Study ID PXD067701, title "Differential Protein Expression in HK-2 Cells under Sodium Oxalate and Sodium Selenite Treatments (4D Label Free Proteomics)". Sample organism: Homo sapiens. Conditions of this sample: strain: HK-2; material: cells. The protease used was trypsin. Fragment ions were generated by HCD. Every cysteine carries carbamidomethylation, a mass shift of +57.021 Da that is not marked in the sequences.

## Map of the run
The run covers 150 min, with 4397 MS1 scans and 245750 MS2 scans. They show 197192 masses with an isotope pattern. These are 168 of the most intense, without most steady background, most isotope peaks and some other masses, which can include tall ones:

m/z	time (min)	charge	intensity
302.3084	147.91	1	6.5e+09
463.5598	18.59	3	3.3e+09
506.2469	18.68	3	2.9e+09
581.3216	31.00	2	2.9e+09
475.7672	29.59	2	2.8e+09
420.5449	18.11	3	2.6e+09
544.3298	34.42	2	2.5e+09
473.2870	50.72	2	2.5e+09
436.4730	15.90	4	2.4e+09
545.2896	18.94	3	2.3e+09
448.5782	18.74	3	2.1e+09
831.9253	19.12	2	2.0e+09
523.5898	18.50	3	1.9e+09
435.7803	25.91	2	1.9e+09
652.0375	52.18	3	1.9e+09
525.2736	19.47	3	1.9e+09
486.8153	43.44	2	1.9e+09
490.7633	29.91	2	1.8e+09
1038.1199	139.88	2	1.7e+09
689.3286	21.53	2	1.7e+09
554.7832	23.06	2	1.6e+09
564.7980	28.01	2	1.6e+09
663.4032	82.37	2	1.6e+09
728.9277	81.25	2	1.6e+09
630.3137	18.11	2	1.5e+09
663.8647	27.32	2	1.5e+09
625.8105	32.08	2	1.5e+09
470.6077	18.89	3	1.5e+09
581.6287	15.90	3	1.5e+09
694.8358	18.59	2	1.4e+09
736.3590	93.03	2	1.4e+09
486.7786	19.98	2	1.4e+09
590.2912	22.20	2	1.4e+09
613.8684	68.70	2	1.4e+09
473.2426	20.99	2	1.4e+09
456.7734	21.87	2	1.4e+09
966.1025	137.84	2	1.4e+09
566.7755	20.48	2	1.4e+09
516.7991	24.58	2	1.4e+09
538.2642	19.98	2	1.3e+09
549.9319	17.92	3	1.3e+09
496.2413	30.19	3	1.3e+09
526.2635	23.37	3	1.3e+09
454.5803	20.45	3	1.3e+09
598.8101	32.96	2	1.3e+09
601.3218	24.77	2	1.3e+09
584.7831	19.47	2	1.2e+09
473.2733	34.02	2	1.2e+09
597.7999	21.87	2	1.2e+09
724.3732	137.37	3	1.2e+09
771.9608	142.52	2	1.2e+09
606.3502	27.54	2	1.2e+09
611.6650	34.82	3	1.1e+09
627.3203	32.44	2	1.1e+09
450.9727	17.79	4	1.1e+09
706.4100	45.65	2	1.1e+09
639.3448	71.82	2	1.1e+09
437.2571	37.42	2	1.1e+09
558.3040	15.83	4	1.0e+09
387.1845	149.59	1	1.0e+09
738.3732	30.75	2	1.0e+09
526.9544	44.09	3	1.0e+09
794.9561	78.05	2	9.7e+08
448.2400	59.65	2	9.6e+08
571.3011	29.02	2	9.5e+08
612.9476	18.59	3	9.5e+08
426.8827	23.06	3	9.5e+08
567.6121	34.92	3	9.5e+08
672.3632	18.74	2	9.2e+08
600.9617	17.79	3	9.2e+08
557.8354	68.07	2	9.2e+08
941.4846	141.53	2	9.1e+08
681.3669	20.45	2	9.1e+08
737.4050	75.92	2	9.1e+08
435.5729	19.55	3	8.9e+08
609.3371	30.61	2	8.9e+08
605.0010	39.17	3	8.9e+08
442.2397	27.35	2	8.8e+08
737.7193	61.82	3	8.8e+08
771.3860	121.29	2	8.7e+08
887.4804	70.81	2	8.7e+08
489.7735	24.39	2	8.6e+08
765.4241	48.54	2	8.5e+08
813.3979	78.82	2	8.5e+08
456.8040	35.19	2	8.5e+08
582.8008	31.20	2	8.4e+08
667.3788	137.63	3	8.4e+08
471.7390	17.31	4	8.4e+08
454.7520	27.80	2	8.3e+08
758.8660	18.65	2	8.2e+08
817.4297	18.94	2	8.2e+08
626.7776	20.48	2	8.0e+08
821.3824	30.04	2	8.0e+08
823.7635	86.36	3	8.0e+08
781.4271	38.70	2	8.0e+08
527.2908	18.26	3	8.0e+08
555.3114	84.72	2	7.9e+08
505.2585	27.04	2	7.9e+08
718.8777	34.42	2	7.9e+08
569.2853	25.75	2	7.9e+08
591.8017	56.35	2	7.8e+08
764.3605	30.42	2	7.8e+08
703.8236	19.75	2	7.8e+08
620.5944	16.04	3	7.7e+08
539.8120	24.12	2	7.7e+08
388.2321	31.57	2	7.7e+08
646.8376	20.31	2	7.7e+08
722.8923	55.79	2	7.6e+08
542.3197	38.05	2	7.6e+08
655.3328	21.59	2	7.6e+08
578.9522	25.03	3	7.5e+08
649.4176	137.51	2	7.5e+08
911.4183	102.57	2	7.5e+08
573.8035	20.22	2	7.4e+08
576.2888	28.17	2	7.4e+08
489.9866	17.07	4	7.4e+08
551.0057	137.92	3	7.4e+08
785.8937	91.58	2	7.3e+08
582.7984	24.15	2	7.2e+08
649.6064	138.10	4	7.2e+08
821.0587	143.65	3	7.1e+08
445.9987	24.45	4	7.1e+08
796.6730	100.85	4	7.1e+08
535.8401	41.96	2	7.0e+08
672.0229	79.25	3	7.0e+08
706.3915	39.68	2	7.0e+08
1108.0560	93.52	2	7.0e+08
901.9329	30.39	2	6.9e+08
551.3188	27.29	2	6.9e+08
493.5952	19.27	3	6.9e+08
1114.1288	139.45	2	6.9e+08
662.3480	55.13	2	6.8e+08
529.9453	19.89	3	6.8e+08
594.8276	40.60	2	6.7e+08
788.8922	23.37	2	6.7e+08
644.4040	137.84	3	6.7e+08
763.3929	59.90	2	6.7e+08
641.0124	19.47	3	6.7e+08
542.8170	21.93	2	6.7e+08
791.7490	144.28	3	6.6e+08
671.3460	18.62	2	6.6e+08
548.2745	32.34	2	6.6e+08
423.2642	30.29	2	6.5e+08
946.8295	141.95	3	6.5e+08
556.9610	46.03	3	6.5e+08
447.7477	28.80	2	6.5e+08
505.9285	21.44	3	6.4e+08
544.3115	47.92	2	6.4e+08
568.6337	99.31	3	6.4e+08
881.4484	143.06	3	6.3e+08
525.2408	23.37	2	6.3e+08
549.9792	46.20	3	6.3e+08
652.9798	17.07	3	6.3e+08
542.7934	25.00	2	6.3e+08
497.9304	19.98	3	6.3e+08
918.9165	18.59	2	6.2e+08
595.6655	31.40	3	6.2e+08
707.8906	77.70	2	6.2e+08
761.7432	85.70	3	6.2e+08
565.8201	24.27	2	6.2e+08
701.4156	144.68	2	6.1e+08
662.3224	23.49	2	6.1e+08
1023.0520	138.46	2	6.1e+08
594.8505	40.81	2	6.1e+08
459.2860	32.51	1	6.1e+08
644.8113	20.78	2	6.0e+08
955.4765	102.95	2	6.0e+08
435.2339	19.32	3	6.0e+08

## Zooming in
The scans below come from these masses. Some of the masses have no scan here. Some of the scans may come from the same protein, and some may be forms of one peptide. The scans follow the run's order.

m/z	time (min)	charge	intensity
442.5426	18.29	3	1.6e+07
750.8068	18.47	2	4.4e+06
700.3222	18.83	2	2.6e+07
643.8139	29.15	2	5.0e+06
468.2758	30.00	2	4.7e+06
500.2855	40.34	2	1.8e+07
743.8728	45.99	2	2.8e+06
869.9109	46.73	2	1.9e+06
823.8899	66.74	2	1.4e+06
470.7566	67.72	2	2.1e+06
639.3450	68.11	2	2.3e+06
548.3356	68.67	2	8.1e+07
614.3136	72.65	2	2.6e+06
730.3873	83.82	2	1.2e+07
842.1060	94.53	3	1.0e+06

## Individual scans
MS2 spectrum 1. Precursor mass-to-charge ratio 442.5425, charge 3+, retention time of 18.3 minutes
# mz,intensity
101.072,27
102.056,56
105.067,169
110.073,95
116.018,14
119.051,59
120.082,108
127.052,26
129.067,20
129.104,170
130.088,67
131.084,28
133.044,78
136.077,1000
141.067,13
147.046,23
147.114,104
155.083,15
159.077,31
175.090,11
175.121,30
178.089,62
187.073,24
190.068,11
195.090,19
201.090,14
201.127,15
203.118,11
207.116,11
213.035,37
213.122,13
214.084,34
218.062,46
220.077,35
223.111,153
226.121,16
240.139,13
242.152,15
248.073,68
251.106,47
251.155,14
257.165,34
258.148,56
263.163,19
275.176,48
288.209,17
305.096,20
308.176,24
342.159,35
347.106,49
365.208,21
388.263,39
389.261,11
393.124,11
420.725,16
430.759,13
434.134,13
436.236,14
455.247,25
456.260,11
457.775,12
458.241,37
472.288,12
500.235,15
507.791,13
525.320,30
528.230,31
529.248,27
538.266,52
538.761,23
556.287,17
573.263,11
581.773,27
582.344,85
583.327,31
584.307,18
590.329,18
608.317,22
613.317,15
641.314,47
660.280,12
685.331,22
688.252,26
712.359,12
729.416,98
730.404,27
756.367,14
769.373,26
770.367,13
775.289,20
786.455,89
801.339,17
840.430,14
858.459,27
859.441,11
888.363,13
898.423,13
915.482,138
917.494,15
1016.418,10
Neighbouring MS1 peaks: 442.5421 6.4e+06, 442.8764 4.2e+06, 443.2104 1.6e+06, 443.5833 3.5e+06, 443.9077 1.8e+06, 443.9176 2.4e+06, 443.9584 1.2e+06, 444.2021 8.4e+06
Sequence: YSCGEFGHIQK
P(correct): 0.99
Alternatives: none in contention
From: CCHC-type zinc finger nucleic acid binding protein (CNBP, P62633)
What each peak is: 101.072 [immonium Q] | 102.056 [immonium E] | 110.073 [immonium H] | 120.082 [immonium F] | 129.104 [y(1)-18] | 130.088 [y(1)-17] | 133.044 [immonium C(cam)] | 136.077 [immonium Y] | 147.114 [y(1)] | 159.077 [internal GE-28] | 187.073 [internal GE] | 190.068 [internal CG-28] | 195.090 [internal GH] | 218.062 [internal CG] | 220.077 [internal SC-28] | 223.111 [a(2)] | 242.152 [internal IQ] | 248.073 [internal SC] | 251.106 [b(2)] | 251.155 [internal HI] | 257.165 [y(2)-18] | 258.148 [y(2)-17] | 263.163 [y(4)^2] | 275.176 [y(2)] | 305.096 [internal SCG] | 308.176 [internal GHI] | 342.159 [internal FGH] | 347.106 [internal CGE] | 365.208 [y(6)^2] | 388.263 [y(3)] | 393.124 [b(3)-18] | 420.725 [y(7)-18^2] | 436.236 [internal GHIQ] | 455.247 [internal FGHI] | 458.241 [y(8)^2] | 525.320 [y(4)] | 529.248 [y(9)-18^2] | 538.266 [y(9)^2] | 573.263 [y(10)-17^2] | 581.773 [y(10)^2] | 582.344 [y(5)] | 729.416 [y(6)] | 858.459 [y(7)] | 915.482 [y(8)]

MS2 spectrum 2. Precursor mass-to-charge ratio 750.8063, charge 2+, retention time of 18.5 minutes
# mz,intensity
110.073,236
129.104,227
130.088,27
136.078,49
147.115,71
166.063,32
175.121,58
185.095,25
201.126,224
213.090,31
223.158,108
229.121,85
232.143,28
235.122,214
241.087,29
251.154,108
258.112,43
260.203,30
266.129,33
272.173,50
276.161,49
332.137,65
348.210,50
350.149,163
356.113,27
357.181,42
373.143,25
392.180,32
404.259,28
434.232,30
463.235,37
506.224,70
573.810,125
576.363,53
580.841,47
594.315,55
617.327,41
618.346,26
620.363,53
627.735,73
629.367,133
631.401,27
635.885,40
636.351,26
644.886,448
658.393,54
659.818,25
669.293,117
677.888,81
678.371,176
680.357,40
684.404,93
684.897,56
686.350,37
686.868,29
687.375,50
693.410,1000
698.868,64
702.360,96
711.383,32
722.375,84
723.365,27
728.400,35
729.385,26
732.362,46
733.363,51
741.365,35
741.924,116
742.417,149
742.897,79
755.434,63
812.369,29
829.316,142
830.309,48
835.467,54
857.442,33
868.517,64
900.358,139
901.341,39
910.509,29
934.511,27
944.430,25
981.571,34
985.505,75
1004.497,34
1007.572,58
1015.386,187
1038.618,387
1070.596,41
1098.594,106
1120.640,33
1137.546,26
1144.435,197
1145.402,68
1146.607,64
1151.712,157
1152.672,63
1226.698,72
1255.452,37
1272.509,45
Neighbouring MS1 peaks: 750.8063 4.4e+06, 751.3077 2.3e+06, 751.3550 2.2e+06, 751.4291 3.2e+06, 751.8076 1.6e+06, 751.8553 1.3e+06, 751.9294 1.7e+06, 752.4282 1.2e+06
Sequence: DLQEDACYNCGR
P(correct): 0.98
Alternatives: none in contention
From: CCHC-type zinc finger nucleic acid binding protein (CNBP, P62633)
What each peak is: 136.078 [immonium Y] | 175.121 [y(1)] | 201.126 [a(2)] | 229.121 [b(2)] | 232.143 [y(2)] | 357.181 [b(3)] | 392.180 [y(3)] | 506.224 [y(4)] | 669.293 [y(5)] | 829.316 [y(6)] | 900.358 [y(7)] | 1015.386 [y(8)] | 1144.435 [y(9)] | 1255.452 [y(10)-17]

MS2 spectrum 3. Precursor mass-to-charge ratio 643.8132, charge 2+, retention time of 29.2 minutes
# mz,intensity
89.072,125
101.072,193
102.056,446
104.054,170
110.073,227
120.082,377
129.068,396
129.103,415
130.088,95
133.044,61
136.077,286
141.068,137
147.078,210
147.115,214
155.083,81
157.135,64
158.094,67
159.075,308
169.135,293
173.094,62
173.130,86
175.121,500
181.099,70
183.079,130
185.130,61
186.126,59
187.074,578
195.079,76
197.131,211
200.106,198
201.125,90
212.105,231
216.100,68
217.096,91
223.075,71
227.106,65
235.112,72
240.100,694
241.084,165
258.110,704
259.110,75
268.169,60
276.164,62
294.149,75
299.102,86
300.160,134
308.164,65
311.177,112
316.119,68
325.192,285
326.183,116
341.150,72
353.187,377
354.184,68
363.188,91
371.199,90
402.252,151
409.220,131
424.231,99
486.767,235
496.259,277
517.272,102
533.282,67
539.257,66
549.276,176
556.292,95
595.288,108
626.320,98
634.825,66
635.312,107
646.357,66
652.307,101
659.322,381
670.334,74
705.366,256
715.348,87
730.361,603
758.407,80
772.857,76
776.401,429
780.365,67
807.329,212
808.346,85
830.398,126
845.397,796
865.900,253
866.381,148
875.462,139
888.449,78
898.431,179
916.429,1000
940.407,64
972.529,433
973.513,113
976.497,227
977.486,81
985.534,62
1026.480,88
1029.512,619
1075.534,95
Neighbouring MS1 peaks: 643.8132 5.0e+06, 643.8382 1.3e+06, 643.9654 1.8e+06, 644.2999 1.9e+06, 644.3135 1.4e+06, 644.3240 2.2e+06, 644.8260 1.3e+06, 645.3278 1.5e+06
Sequence: EQIADAYSSFR
P(correct): 0.99
Alternatives: none in contention
From: Torsin-1A-interacting protein 1 (TOR1AIP1, Q5JTV8)
What each peak is: 101.072 [immonium Q] | 102.056 [a(1)] | 120.082 [immonium F] | 136.077 [immonium Y] | 158.094 [y(1)-17] | 175.121 [y(1)] | 240.100 [b(2)-18] | 241.084 [b(2)-17] | 258.110 [b(2)] | 300.160 [internal IAD] | 353.187 [b(3)-18] | 371.199 [b(3)] | 409.220 [y(3)] | 424.231 [b(4)-18] | 496.259 [y(4)] | 539.257 [b(5)-18] | 659.322 [y(5)] | 730.361 [y(6)] | 845.397 [y(7)] | 916.429 [y(8)] | 1029.512 [y(9)]

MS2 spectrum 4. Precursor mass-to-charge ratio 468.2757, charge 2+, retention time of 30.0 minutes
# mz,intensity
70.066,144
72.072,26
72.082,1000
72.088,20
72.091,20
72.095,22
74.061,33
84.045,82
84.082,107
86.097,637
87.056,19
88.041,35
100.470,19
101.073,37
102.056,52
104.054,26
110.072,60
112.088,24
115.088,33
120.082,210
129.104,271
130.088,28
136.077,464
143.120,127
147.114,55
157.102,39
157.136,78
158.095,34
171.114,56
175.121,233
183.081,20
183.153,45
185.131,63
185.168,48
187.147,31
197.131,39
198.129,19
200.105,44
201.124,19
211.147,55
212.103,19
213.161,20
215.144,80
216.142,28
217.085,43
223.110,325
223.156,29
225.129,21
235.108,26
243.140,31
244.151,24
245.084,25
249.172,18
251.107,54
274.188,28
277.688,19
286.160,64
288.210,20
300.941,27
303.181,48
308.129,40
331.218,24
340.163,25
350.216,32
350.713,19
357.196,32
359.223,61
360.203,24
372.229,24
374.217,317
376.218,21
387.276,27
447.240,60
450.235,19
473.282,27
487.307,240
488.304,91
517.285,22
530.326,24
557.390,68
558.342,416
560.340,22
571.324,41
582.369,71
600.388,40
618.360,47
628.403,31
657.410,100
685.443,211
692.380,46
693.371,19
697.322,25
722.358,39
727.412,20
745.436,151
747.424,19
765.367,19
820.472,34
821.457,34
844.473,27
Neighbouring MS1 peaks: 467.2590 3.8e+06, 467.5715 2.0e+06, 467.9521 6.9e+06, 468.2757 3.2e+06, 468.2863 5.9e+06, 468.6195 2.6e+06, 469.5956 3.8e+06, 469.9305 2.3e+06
Sequence: none found

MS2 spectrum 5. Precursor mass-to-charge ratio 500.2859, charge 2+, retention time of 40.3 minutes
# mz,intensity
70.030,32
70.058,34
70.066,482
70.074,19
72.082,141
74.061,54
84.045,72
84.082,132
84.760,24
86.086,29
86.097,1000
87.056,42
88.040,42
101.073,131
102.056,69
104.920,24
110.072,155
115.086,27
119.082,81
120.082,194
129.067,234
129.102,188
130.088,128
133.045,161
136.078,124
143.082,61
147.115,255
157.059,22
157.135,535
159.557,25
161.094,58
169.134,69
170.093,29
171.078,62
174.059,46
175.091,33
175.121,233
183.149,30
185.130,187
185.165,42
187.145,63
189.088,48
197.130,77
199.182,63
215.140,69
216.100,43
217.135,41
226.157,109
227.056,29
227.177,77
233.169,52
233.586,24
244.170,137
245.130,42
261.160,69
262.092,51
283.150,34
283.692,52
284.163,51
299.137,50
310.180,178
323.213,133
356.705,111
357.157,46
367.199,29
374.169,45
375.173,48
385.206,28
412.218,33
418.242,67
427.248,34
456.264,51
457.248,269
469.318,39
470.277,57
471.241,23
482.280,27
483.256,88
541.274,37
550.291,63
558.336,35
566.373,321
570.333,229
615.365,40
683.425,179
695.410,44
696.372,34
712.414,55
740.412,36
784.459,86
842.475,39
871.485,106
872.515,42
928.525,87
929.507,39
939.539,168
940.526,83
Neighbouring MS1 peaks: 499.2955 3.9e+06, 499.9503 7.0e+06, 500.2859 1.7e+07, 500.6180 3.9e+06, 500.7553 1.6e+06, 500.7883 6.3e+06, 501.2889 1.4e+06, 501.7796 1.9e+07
Sequence: AGSTLIFYK
P(correct): 0.99
Alternatives: none in contention
From: Torsin-1A-interacting protein 1 (TOR1AIP1, Q5JTV8) (or a close relative)
What each peak is: 74.061 [immonium T] | 84.082 [immonium K-17] | 86.097 [immonium L/I] | 101.073 [a(2)] | 120.082 [immonium F] | 129.067 [b(2)] | 129.102 [y(1)-18] | 130.088 [y(1)-17] | 136.078 [immonium Y] | 147.115 [y(1)] | 216.100 [b(3)] | 299.137 [b(4)-18] | 310.180 [y(2)] | 412.218 [b(5)-18] | 427.248 [y(7)-18^2] | 457.248 [y(3)] | 570.333 [y(4)] | 683.425 [y(5)] | 784.459 [y(6)] | 928.525 [y(8)]

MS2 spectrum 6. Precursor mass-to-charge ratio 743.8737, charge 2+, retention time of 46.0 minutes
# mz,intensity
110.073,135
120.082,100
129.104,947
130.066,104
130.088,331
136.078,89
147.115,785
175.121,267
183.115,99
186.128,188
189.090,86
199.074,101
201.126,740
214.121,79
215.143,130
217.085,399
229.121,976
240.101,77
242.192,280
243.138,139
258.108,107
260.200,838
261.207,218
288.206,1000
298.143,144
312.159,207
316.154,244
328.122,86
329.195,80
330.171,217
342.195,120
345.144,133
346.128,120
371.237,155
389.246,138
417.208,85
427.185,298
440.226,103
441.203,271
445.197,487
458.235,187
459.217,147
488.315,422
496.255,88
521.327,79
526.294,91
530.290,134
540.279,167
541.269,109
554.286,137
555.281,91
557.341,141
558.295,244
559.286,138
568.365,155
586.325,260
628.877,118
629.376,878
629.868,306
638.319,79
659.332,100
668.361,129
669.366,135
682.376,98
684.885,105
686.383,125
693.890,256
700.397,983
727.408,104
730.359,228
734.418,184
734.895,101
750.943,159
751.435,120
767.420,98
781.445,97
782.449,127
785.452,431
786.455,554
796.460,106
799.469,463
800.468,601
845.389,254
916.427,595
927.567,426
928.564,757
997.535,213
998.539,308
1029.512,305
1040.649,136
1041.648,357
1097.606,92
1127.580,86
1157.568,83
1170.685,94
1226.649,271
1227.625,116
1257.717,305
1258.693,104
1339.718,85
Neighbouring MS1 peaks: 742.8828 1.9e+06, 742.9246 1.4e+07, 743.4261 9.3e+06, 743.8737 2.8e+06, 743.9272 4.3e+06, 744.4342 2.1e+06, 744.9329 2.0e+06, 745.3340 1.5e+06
Against scan 3, this peptide measures about 200.12 Da heavier. Recurring here: that scan's y(1), y(4), y(5), y(6), y(7), y(8) and y(9). Shifted by that mass: scan 3's b(2) to 458.235 (b(4) here).
Sequence: LSEQIADAYSSFR
P(correct): 0.90
Alternatives: none in contention
From: Torsin-1A-interacting protein 1 (TOR1AIP1, Q5JTV8)
What each peak is: 120.082 [immonium F] | 136.078 [immonium Y] | 175.121 [y(1)] | 183.115 [b(2)-18] | 201.126 [b(2)] | 312.159 [b(3)-18] | 330.171 [b(3)] | 440.226 [b(4)-18] | 441.203 [b(4)-17] | 458.235 [b(4)] | 496.255 [y(4)] | 554.286 [b(5)-17] | 659.332 [y(5)] | 730.359 [y(6)] | 845.389 [y(7)] | 916.427 [y(8)] | 1029.512 [y(9)] | 1157.568 [y(10)]

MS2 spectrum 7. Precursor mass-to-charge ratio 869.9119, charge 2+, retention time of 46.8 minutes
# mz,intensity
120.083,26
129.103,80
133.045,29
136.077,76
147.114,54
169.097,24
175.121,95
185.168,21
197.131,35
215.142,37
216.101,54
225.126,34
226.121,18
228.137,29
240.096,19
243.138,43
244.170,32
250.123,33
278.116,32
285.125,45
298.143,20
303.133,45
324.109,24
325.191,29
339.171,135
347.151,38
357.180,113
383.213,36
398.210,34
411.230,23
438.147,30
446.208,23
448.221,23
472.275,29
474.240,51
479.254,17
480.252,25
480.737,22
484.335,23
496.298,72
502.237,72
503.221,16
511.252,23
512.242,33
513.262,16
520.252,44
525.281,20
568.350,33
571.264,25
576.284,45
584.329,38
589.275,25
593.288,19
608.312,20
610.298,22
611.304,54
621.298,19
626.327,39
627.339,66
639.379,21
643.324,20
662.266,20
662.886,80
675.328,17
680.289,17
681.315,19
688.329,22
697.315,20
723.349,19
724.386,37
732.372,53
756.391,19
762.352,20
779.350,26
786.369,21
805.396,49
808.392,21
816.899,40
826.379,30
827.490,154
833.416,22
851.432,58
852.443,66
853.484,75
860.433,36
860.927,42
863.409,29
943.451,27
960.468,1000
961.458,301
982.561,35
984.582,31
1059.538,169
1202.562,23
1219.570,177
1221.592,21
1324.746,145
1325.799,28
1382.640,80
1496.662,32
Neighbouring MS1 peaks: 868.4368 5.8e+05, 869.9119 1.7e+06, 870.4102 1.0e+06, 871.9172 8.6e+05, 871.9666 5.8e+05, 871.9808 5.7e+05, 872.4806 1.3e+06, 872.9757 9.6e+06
Sequence: ELNYCVPMGVQTGDR
P(correct): 0.99
Alternatives: none in contention
From: Sorting and assembly machinery component 50 homolog (SAMM50, Q9Y512)
What each peak is: 133.045 [immonium C(cam)] | 136.077 [immonium Y] | 175.121 [y(1)] | 197.131 [internal VP] | 215.142 [a(2)] | 225.126 [b(2)-18] | 228.137 [internal LN] | 243.138 [b(2)] | 250.123 [internal NY-28] | 278.116 [internal NY] | 339.171 [b(3)-18] | 357.180 [b(3)] | 438.147 [internal NYC] | 448.221 [y(4)] | 480.737 [y(9)^2] | 502.237 [b(4)-18] | 503.221 [b(4)-17] | 520.252 [b(4)] | 576.284 [y(5)] | 662.266 [b(5)-18] | 732.372 [y(7)] | 779.350 [b(6)] | 805.396 [y(14)^2] | 863.409 [y(8)] | 943.451 [y(9)-17] | 960.468 [y(9)] | 1059.538 [y(10)] | 1219.570 [y(11)] | 1382.640 [y(12)] | 1496.662 [y(13)]

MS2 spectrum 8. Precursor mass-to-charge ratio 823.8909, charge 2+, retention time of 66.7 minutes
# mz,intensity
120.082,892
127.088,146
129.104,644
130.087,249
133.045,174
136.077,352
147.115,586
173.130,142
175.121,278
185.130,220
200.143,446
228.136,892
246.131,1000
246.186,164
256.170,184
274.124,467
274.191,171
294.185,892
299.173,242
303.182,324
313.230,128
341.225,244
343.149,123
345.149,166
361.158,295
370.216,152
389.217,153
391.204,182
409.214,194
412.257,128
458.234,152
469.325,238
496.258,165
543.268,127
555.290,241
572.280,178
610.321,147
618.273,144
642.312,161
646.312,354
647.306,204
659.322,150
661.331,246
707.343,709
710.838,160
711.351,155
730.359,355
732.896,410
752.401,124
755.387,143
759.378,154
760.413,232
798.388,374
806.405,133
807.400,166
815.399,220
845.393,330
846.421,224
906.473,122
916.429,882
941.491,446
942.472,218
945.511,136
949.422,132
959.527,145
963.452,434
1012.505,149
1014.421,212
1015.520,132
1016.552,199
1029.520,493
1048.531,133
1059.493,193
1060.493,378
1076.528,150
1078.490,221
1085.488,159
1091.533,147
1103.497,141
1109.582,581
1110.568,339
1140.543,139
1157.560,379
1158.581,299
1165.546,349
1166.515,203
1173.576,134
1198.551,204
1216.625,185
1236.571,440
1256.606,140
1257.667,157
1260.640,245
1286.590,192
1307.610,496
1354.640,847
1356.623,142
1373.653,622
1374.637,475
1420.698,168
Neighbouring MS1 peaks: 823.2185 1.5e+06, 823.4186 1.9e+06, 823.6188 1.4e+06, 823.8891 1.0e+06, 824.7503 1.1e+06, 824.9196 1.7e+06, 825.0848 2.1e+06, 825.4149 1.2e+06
Compared with scan 6, this peptide measures about 160.03 Da heavier. Recurring here: scan 6's y(1), y(4), y(5), y(6), y(7), y(8), y(9) and y(10). Moved by the same mass: that scan's b(2) to 361.158 (b(3) here), b(4) to 618.273 (b(5) here).
Sequence: CLSEQIADAYSSFR
P(correct): 0.99
Alternatives: none in contention
From: Torsin-1A-interacting protein 1 (TOR1AIP1, Q5JTV8)
What each peak is: 120.082 [immonium F] | 133.045 [a(1)] | 136.077 [immonium Y] | 175.121 [y(1)] | 246.131 [a(2)] | 274.124 [b(2)] | 343.149 [b(3)-18] | 361.158 [b(3)] | 496.258 [y(4)] | 618.273 [b(5)] | 659.322 [y(5)] | 730.359 [y(6)] | 845.393 [y(7)] | 916.429 [y(8)] | 1029.520 [y(9)] | 1140.543 [y(10)-17] | 1157.560 [y(10)] | 1286.590 [y(11)] | 1356.623 [y(12)-17] | 1373.653 [y(12)]

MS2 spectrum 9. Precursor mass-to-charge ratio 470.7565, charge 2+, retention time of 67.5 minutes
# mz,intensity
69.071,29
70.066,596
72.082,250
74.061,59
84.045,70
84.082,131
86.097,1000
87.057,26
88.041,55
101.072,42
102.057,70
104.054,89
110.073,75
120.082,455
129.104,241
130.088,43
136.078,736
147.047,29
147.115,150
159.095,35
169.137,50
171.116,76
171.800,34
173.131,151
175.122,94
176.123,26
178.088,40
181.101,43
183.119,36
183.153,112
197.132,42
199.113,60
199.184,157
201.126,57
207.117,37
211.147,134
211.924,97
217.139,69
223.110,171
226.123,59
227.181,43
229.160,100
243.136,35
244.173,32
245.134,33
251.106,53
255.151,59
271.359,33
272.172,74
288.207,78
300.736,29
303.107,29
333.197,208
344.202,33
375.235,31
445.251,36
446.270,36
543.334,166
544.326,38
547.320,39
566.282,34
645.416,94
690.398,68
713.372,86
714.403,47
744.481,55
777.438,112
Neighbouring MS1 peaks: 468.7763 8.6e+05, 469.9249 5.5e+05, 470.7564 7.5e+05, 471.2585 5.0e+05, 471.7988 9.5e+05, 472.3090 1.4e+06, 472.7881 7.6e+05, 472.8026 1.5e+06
Sequence: YSFPIWK
P(correct): 0.90
Alternatives: none in contention
From: Sorting and assembly machinery component 50 homolog (SAMM50, Q9Y512)
What each peak is: 70.066 [immonium P] | 84.082 [immonium K-17] | 86.097 [immonium L/I] | 120.082 [immonium F] | 129.104 [y(1)-18] | 130.088 [y(1)-17] | 136.078 [immonium Y] | 147.115 [y(1)] | 159.095 [immonium W] | 183.153 [internal PI-28] | 211.147 [internal PI] | 223.110 [a(2)] | 251.106 [b(2)] | 272.172 [y(4)^2] | 333.197 [y(2)] | 445.251 [internal SFPI] | 543.334 [y(4)] | 690.398 [y(5)] | 777.438 [y(6)]

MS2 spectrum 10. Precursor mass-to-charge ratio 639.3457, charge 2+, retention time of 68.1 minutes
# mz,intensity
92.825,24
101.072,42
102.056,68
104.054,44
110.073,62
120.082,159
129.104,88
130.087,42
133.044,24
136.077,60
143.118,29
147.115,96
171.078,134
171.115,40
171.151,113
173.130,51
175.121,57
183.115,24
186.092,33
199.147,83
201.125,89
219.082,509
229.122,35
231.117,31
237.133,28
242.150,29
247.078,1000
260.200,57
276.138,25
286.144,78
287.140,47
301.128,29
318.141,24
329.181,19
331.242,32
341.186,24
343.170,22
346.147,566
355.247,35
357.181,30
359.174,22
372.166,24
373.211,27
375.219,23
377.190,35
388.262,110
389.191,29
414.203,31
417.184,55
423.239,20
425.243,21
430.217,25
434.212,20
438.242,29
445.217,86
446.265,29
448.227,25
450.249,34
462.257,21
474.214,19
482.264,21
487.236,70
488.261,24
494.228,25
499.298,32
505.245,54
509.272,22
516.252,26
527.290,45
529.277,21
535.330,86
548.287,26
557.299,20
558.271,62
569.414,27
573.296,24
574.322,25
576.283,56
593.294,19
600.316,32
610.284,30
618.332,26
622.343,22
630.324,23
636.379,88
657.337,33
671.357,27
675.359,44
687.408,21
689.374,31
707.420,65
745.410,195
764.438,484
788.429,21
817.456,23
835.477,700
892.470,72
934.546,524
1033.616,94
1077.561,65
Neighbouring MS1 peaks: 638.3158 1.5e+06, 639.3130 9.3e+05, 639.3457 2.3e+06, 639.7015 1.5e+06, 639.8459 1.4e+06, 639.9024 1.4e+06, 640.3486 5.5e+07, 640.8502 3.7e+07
Sequence: no reliable match

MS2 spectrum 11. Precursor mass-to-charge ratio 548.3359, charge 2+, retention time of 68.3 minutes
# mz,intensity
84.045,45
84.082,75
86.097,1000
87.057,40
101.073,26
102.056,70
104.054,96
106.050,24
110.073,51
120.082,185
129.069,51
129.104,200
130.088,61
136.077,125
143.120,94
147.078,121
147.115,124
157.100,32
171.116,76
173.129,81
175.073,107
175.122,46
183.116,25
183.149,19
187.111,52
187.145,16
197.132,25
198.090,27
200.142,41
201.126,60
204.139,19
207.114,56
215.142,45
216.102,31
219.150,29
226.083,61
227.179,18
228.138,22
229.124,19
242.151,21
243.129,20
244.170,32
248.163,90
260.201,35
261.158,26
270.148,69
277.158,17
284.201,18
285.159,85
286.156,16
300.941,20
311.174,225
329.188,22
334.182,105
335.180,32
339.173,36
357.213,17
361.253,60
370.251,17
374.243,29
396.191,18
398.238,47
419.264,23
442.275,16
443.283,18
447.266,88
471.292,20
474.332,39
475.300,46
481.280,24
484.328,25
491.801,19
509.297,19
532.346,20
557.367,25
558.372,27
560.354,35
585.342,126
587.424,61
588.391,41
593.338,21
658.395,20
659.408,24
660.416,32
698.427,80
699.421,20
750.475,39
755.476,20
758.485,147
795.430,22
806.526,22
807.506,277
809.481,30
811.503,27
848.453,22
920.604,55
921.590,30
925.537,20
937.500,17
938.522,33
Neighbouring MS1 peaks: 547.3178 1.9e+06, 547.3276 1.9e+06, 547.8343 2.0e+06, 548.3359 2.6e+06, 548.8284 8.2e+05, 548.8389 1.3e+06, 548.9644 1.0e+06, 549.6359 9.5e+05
Sequence: GINLLGGPLGGK
P(correct): 0.99
Alternatives: none in contention
From: Serine/threonine-protein kinase Nek9 (NEK9, Q8TD19)
What each peak is: 84.082 [immonium K-17] | 86.097 [immonium L/I] | 87.057 [immonium N] | 129.104 [y(1)-18] | 130.088 [y(1)-17] | 143.120 [a(2)] | 147.115 [y(1)] | 171.116 [b(2)] | 187.111 [y(2)-17] | 204.139 [y(2)] | 228.138 [internal LGG] | 261.158 [y(3)] | 284.201 [internal LLG] | 285.159 [b(3)] | 357.213 [y(4)-17] | 370.251 [a(4)] | 374.243 [y(4)] | 398.238 [b(4)] | 471.292 [y(5)] | 585.342 [y(7)] | 698.427 [y(8)] | 811.503 [y(9)] | 925.537 [y(10)]

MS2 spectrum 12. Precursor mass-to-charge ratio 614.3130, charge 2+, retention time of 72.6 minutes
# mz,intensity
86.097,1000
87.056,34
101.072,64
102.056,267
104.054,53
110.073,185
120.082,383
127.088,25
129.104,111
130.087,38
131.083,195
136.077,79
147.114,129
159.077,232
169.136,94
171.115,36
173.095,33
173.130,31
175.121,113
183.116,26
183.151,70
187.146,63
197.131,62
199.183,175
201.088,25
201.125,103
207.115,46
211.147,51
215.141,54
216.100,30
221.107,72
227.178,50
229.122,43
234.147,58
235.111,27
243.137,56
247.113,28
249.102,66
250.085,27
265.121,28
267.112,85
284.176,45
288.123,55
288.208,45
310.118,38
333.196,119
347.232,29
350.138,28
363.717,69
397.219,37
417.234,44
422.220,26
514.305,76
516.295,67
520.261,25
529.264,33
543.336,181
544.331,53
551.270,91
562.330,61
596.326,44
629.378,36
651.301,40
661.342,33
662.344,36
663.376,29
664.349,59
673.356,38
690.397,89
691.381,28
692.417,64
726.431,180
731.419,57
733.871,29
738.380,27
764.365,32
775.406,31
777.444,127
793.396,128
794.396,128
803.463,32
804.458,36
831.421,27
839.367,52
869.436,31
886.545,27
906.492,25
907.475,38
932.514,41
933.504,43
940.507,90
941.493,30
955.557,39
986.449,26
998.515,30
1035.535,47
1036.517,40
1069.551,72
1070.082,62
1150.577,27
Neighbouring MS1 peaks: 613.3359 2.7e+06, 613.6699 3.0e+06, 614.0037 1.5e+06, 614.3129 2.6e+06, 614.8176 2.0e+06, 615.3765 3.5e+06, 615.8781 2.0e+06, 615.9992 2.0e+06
Relative to scan 9, the neutral mass is about 287.11 Da heavier. The peaks in common include scan 9's y(1), y(2), y(4), y(5) and y(6).
Sequence: SAEYSFPIWK
P(correct): 0.99
Alternatives: none in contention
From: Sorting and assembly machinery component 50 homolog (SAMM50, Q9Y512)
What each peak is: 86.097 [immonium L/I] | 102.056 [immonium E] | 120.082 [immonium F] | 129.104 [y(1)-18] | 130.087 [y(1)-17] | 131.083 [a(2)] | 136.077 [immonium Y] | 147.114 [y(1)] | 159.077 [b(2)] | 288.123 [b(3)] | 333.196 [y(2)] | 543.336 [y(4)] | 690.397 [y(5)] | 777.444 [y(6)] | 940.507 [y(7)] | 1069.551 [y(8)]

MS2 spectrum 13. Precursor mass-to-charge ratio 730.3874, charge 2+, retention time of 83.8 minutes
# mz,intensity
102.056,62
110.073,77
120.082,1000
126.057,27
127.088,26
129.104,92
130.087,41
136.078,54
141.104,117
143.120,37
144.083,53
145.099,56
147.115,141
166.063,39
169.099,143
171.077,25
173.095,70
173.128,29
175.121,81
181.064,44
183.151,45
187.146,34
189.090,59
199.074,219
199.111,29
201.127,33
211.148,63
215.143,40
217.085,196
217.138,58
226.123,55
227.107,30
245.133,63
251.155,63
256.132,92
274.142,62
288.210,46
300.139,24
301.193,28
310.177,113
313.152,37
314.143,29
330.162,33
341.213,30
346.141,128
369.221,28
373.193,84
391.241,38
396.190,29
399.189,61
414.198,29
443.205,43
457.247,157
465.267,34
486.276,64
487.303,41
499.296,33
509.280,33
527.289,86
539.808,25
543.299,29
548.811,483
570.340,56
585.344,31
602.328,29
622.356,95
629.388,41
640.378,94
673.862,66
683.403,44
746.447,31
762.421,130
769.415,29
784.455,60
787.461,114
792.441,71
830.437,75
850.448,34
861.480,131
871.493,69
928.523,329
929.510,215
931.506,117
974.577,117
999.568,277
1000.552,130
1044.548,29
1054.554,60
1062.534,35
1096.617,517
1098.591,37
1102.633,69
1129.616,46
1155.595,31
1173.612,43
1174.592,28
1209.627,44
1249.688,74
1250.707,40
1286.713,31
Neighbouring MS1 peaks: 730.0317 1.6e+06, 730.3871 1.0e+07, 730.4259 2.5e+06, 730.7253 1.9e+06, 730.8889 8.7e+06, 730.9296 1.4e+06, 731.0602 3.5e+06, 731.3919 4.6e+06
Compared with scan 5, the neutral mass is about 460.20 Da heavier. Recurring here: scan 5's y(1), y(2), y(3), y(4), y(6) and y(8).
Sequence: ESFPAGSTLIFYK
P(correct): 0.99
Alternatives: none in contention
From: Torsin-1A-interacting protein 1 (TOR1AIP1, Q5JTV8) (or a close relative)
What each peak is: 102.056 [a(1)] | 120.082 [immonium F] | 129.104 [y(1)-18] | 130.087 [y(1)-17] | 136.078 [immonium Y] | 141.104 [internal PA-28] | 147.115 [y(1)] | 169.099 [internal PA] | 187.146 [internal TL-28] | 189.090 [a(2)] | 199.074 [b(2)-18] | 215.143 [internal TL] | 217.085 [b(2)] | 217.138 [internal FP-28] | 226.123 [internal PAG] | 245.133 [internal FP] | 310.177 [y(2)] | 313.152 [internal PAGS] | 346.141 [b(3)-18] | 373.193 [internal FPAG] | 443.205 [b(4)-18] | 457.247 [y(3)] | 527.289 [internal PAGSTL] | 539.808 [y(10)-18^2] | 548.811 [y(10)^2] | 570.340 [y(4)] | 622.356 [y(11)^2] | 683.403 [y(5)] | 784.455 [y(6)] | 871.493 [y(7)] | 928.523 [y(8)] | 999.568 [y(9)] | 1096.617 [y(10)]

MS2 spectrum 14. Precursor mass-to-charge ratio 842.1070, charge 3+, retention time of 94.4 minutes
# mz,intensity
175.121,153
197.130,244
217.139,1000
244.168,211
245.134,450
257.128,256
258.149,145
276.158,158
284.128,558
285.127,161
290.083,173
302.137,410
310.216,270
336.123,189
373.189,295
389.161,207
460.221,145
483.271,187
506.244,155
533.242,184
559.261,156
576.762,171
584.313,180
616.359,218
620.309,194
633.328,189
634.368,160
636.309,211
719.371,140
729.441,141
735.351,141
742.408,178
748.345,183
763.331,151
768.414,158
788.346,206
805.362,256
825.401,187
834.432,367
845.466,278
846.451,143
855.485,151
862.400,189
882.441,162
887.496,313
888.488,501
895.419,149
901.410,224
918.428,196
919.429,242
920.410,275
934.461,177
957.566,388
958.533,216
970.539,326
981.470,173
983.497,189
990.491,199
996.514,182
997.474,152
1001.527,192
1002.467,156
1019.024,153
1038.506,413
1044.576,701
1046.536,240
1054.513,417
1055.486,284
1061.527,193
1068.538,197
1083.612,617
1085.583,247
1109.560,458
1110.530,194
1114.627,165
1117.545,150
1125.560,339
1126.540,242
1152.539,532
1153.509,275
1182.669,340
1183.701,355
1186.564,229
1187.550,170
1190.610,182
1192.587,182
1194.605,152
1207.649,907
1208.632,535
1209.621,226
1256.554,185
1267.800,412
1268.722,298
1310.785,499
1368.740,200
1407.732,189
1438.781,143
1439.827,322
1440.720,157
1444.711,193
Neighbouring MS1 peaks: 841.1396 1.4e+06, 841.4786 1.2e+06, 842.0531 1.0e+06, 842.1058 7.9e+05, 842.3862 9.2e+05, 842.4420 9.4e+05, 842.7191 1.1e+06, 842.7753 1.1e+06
Sequence: not identified
Part of the spectrum fits: IMQSSSEVGYDAM[Oxidation]AGDFVNMVEK [z=3] - 245.134 [b(2)] | 276.158 [y(2)] | 373.189 [b(3)] | 460.221 [b(4)] | 620.309 [y(5)] | 719.371 [y(6)] | 763.331 [b(7)] | 862.400 [b(8)] | 981.470 [y(8)]

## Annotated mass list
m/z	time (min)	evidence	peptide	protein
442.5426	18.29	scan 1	YSCGEFGHIQK	CNBP
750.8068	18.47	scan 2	DLQEDACYNCGR	CNBP
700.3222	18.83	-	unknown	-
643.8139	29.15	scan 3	EQIADAYSSFR	TOR1AIP1
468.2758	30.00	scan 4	unknown	-
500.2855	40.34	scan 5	AGSTLIFYK	TOR1AIP1 (or a close relative)
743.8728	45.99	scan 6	LSEQIADAYSSFR	TOR1AIP1
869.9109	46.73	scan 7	ELNYCVPMGVQTGDR	SAMM50
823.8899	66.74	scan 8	CLSEQIADAYSSFR	TOR1AIP1
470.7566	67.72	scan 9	YSFPIWK	SAMM50
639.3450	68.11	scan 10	unknown	-
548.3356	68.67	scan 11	GINLLGGPLGGK	NEK9
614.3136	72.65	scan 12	SAEYSFPIWK	SAMM50
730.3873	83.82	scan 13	ESFPAGSTLIFYK	TOR1AIP1 (or a close relative)
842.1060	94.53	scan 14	unknown	-

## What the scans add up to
- Scans 1 and 2: 2 peptides of CCHC-type zinc finger nucleic acid binding protein (CNBP, P62633). These scans cover residues 68-79 and 120-130 of its 177 residues.
- Scans 3, 5, 6, 8 and 13: 5 peptides of Torsin-1A-interacting protein 1 (TOR1AIP1, Q5JTV8). These scans cover residues 424-437 and 482-494 of its 583 residues. 2 of the peptides could also come from a close relative.
- Scans 7, 9 and 12: 3 peptides of Sorting and assembly machinery component 50 homolog (SAMM50, Q9Y512). These scans cover residues 212-221 and 441-455 of its 469 residues.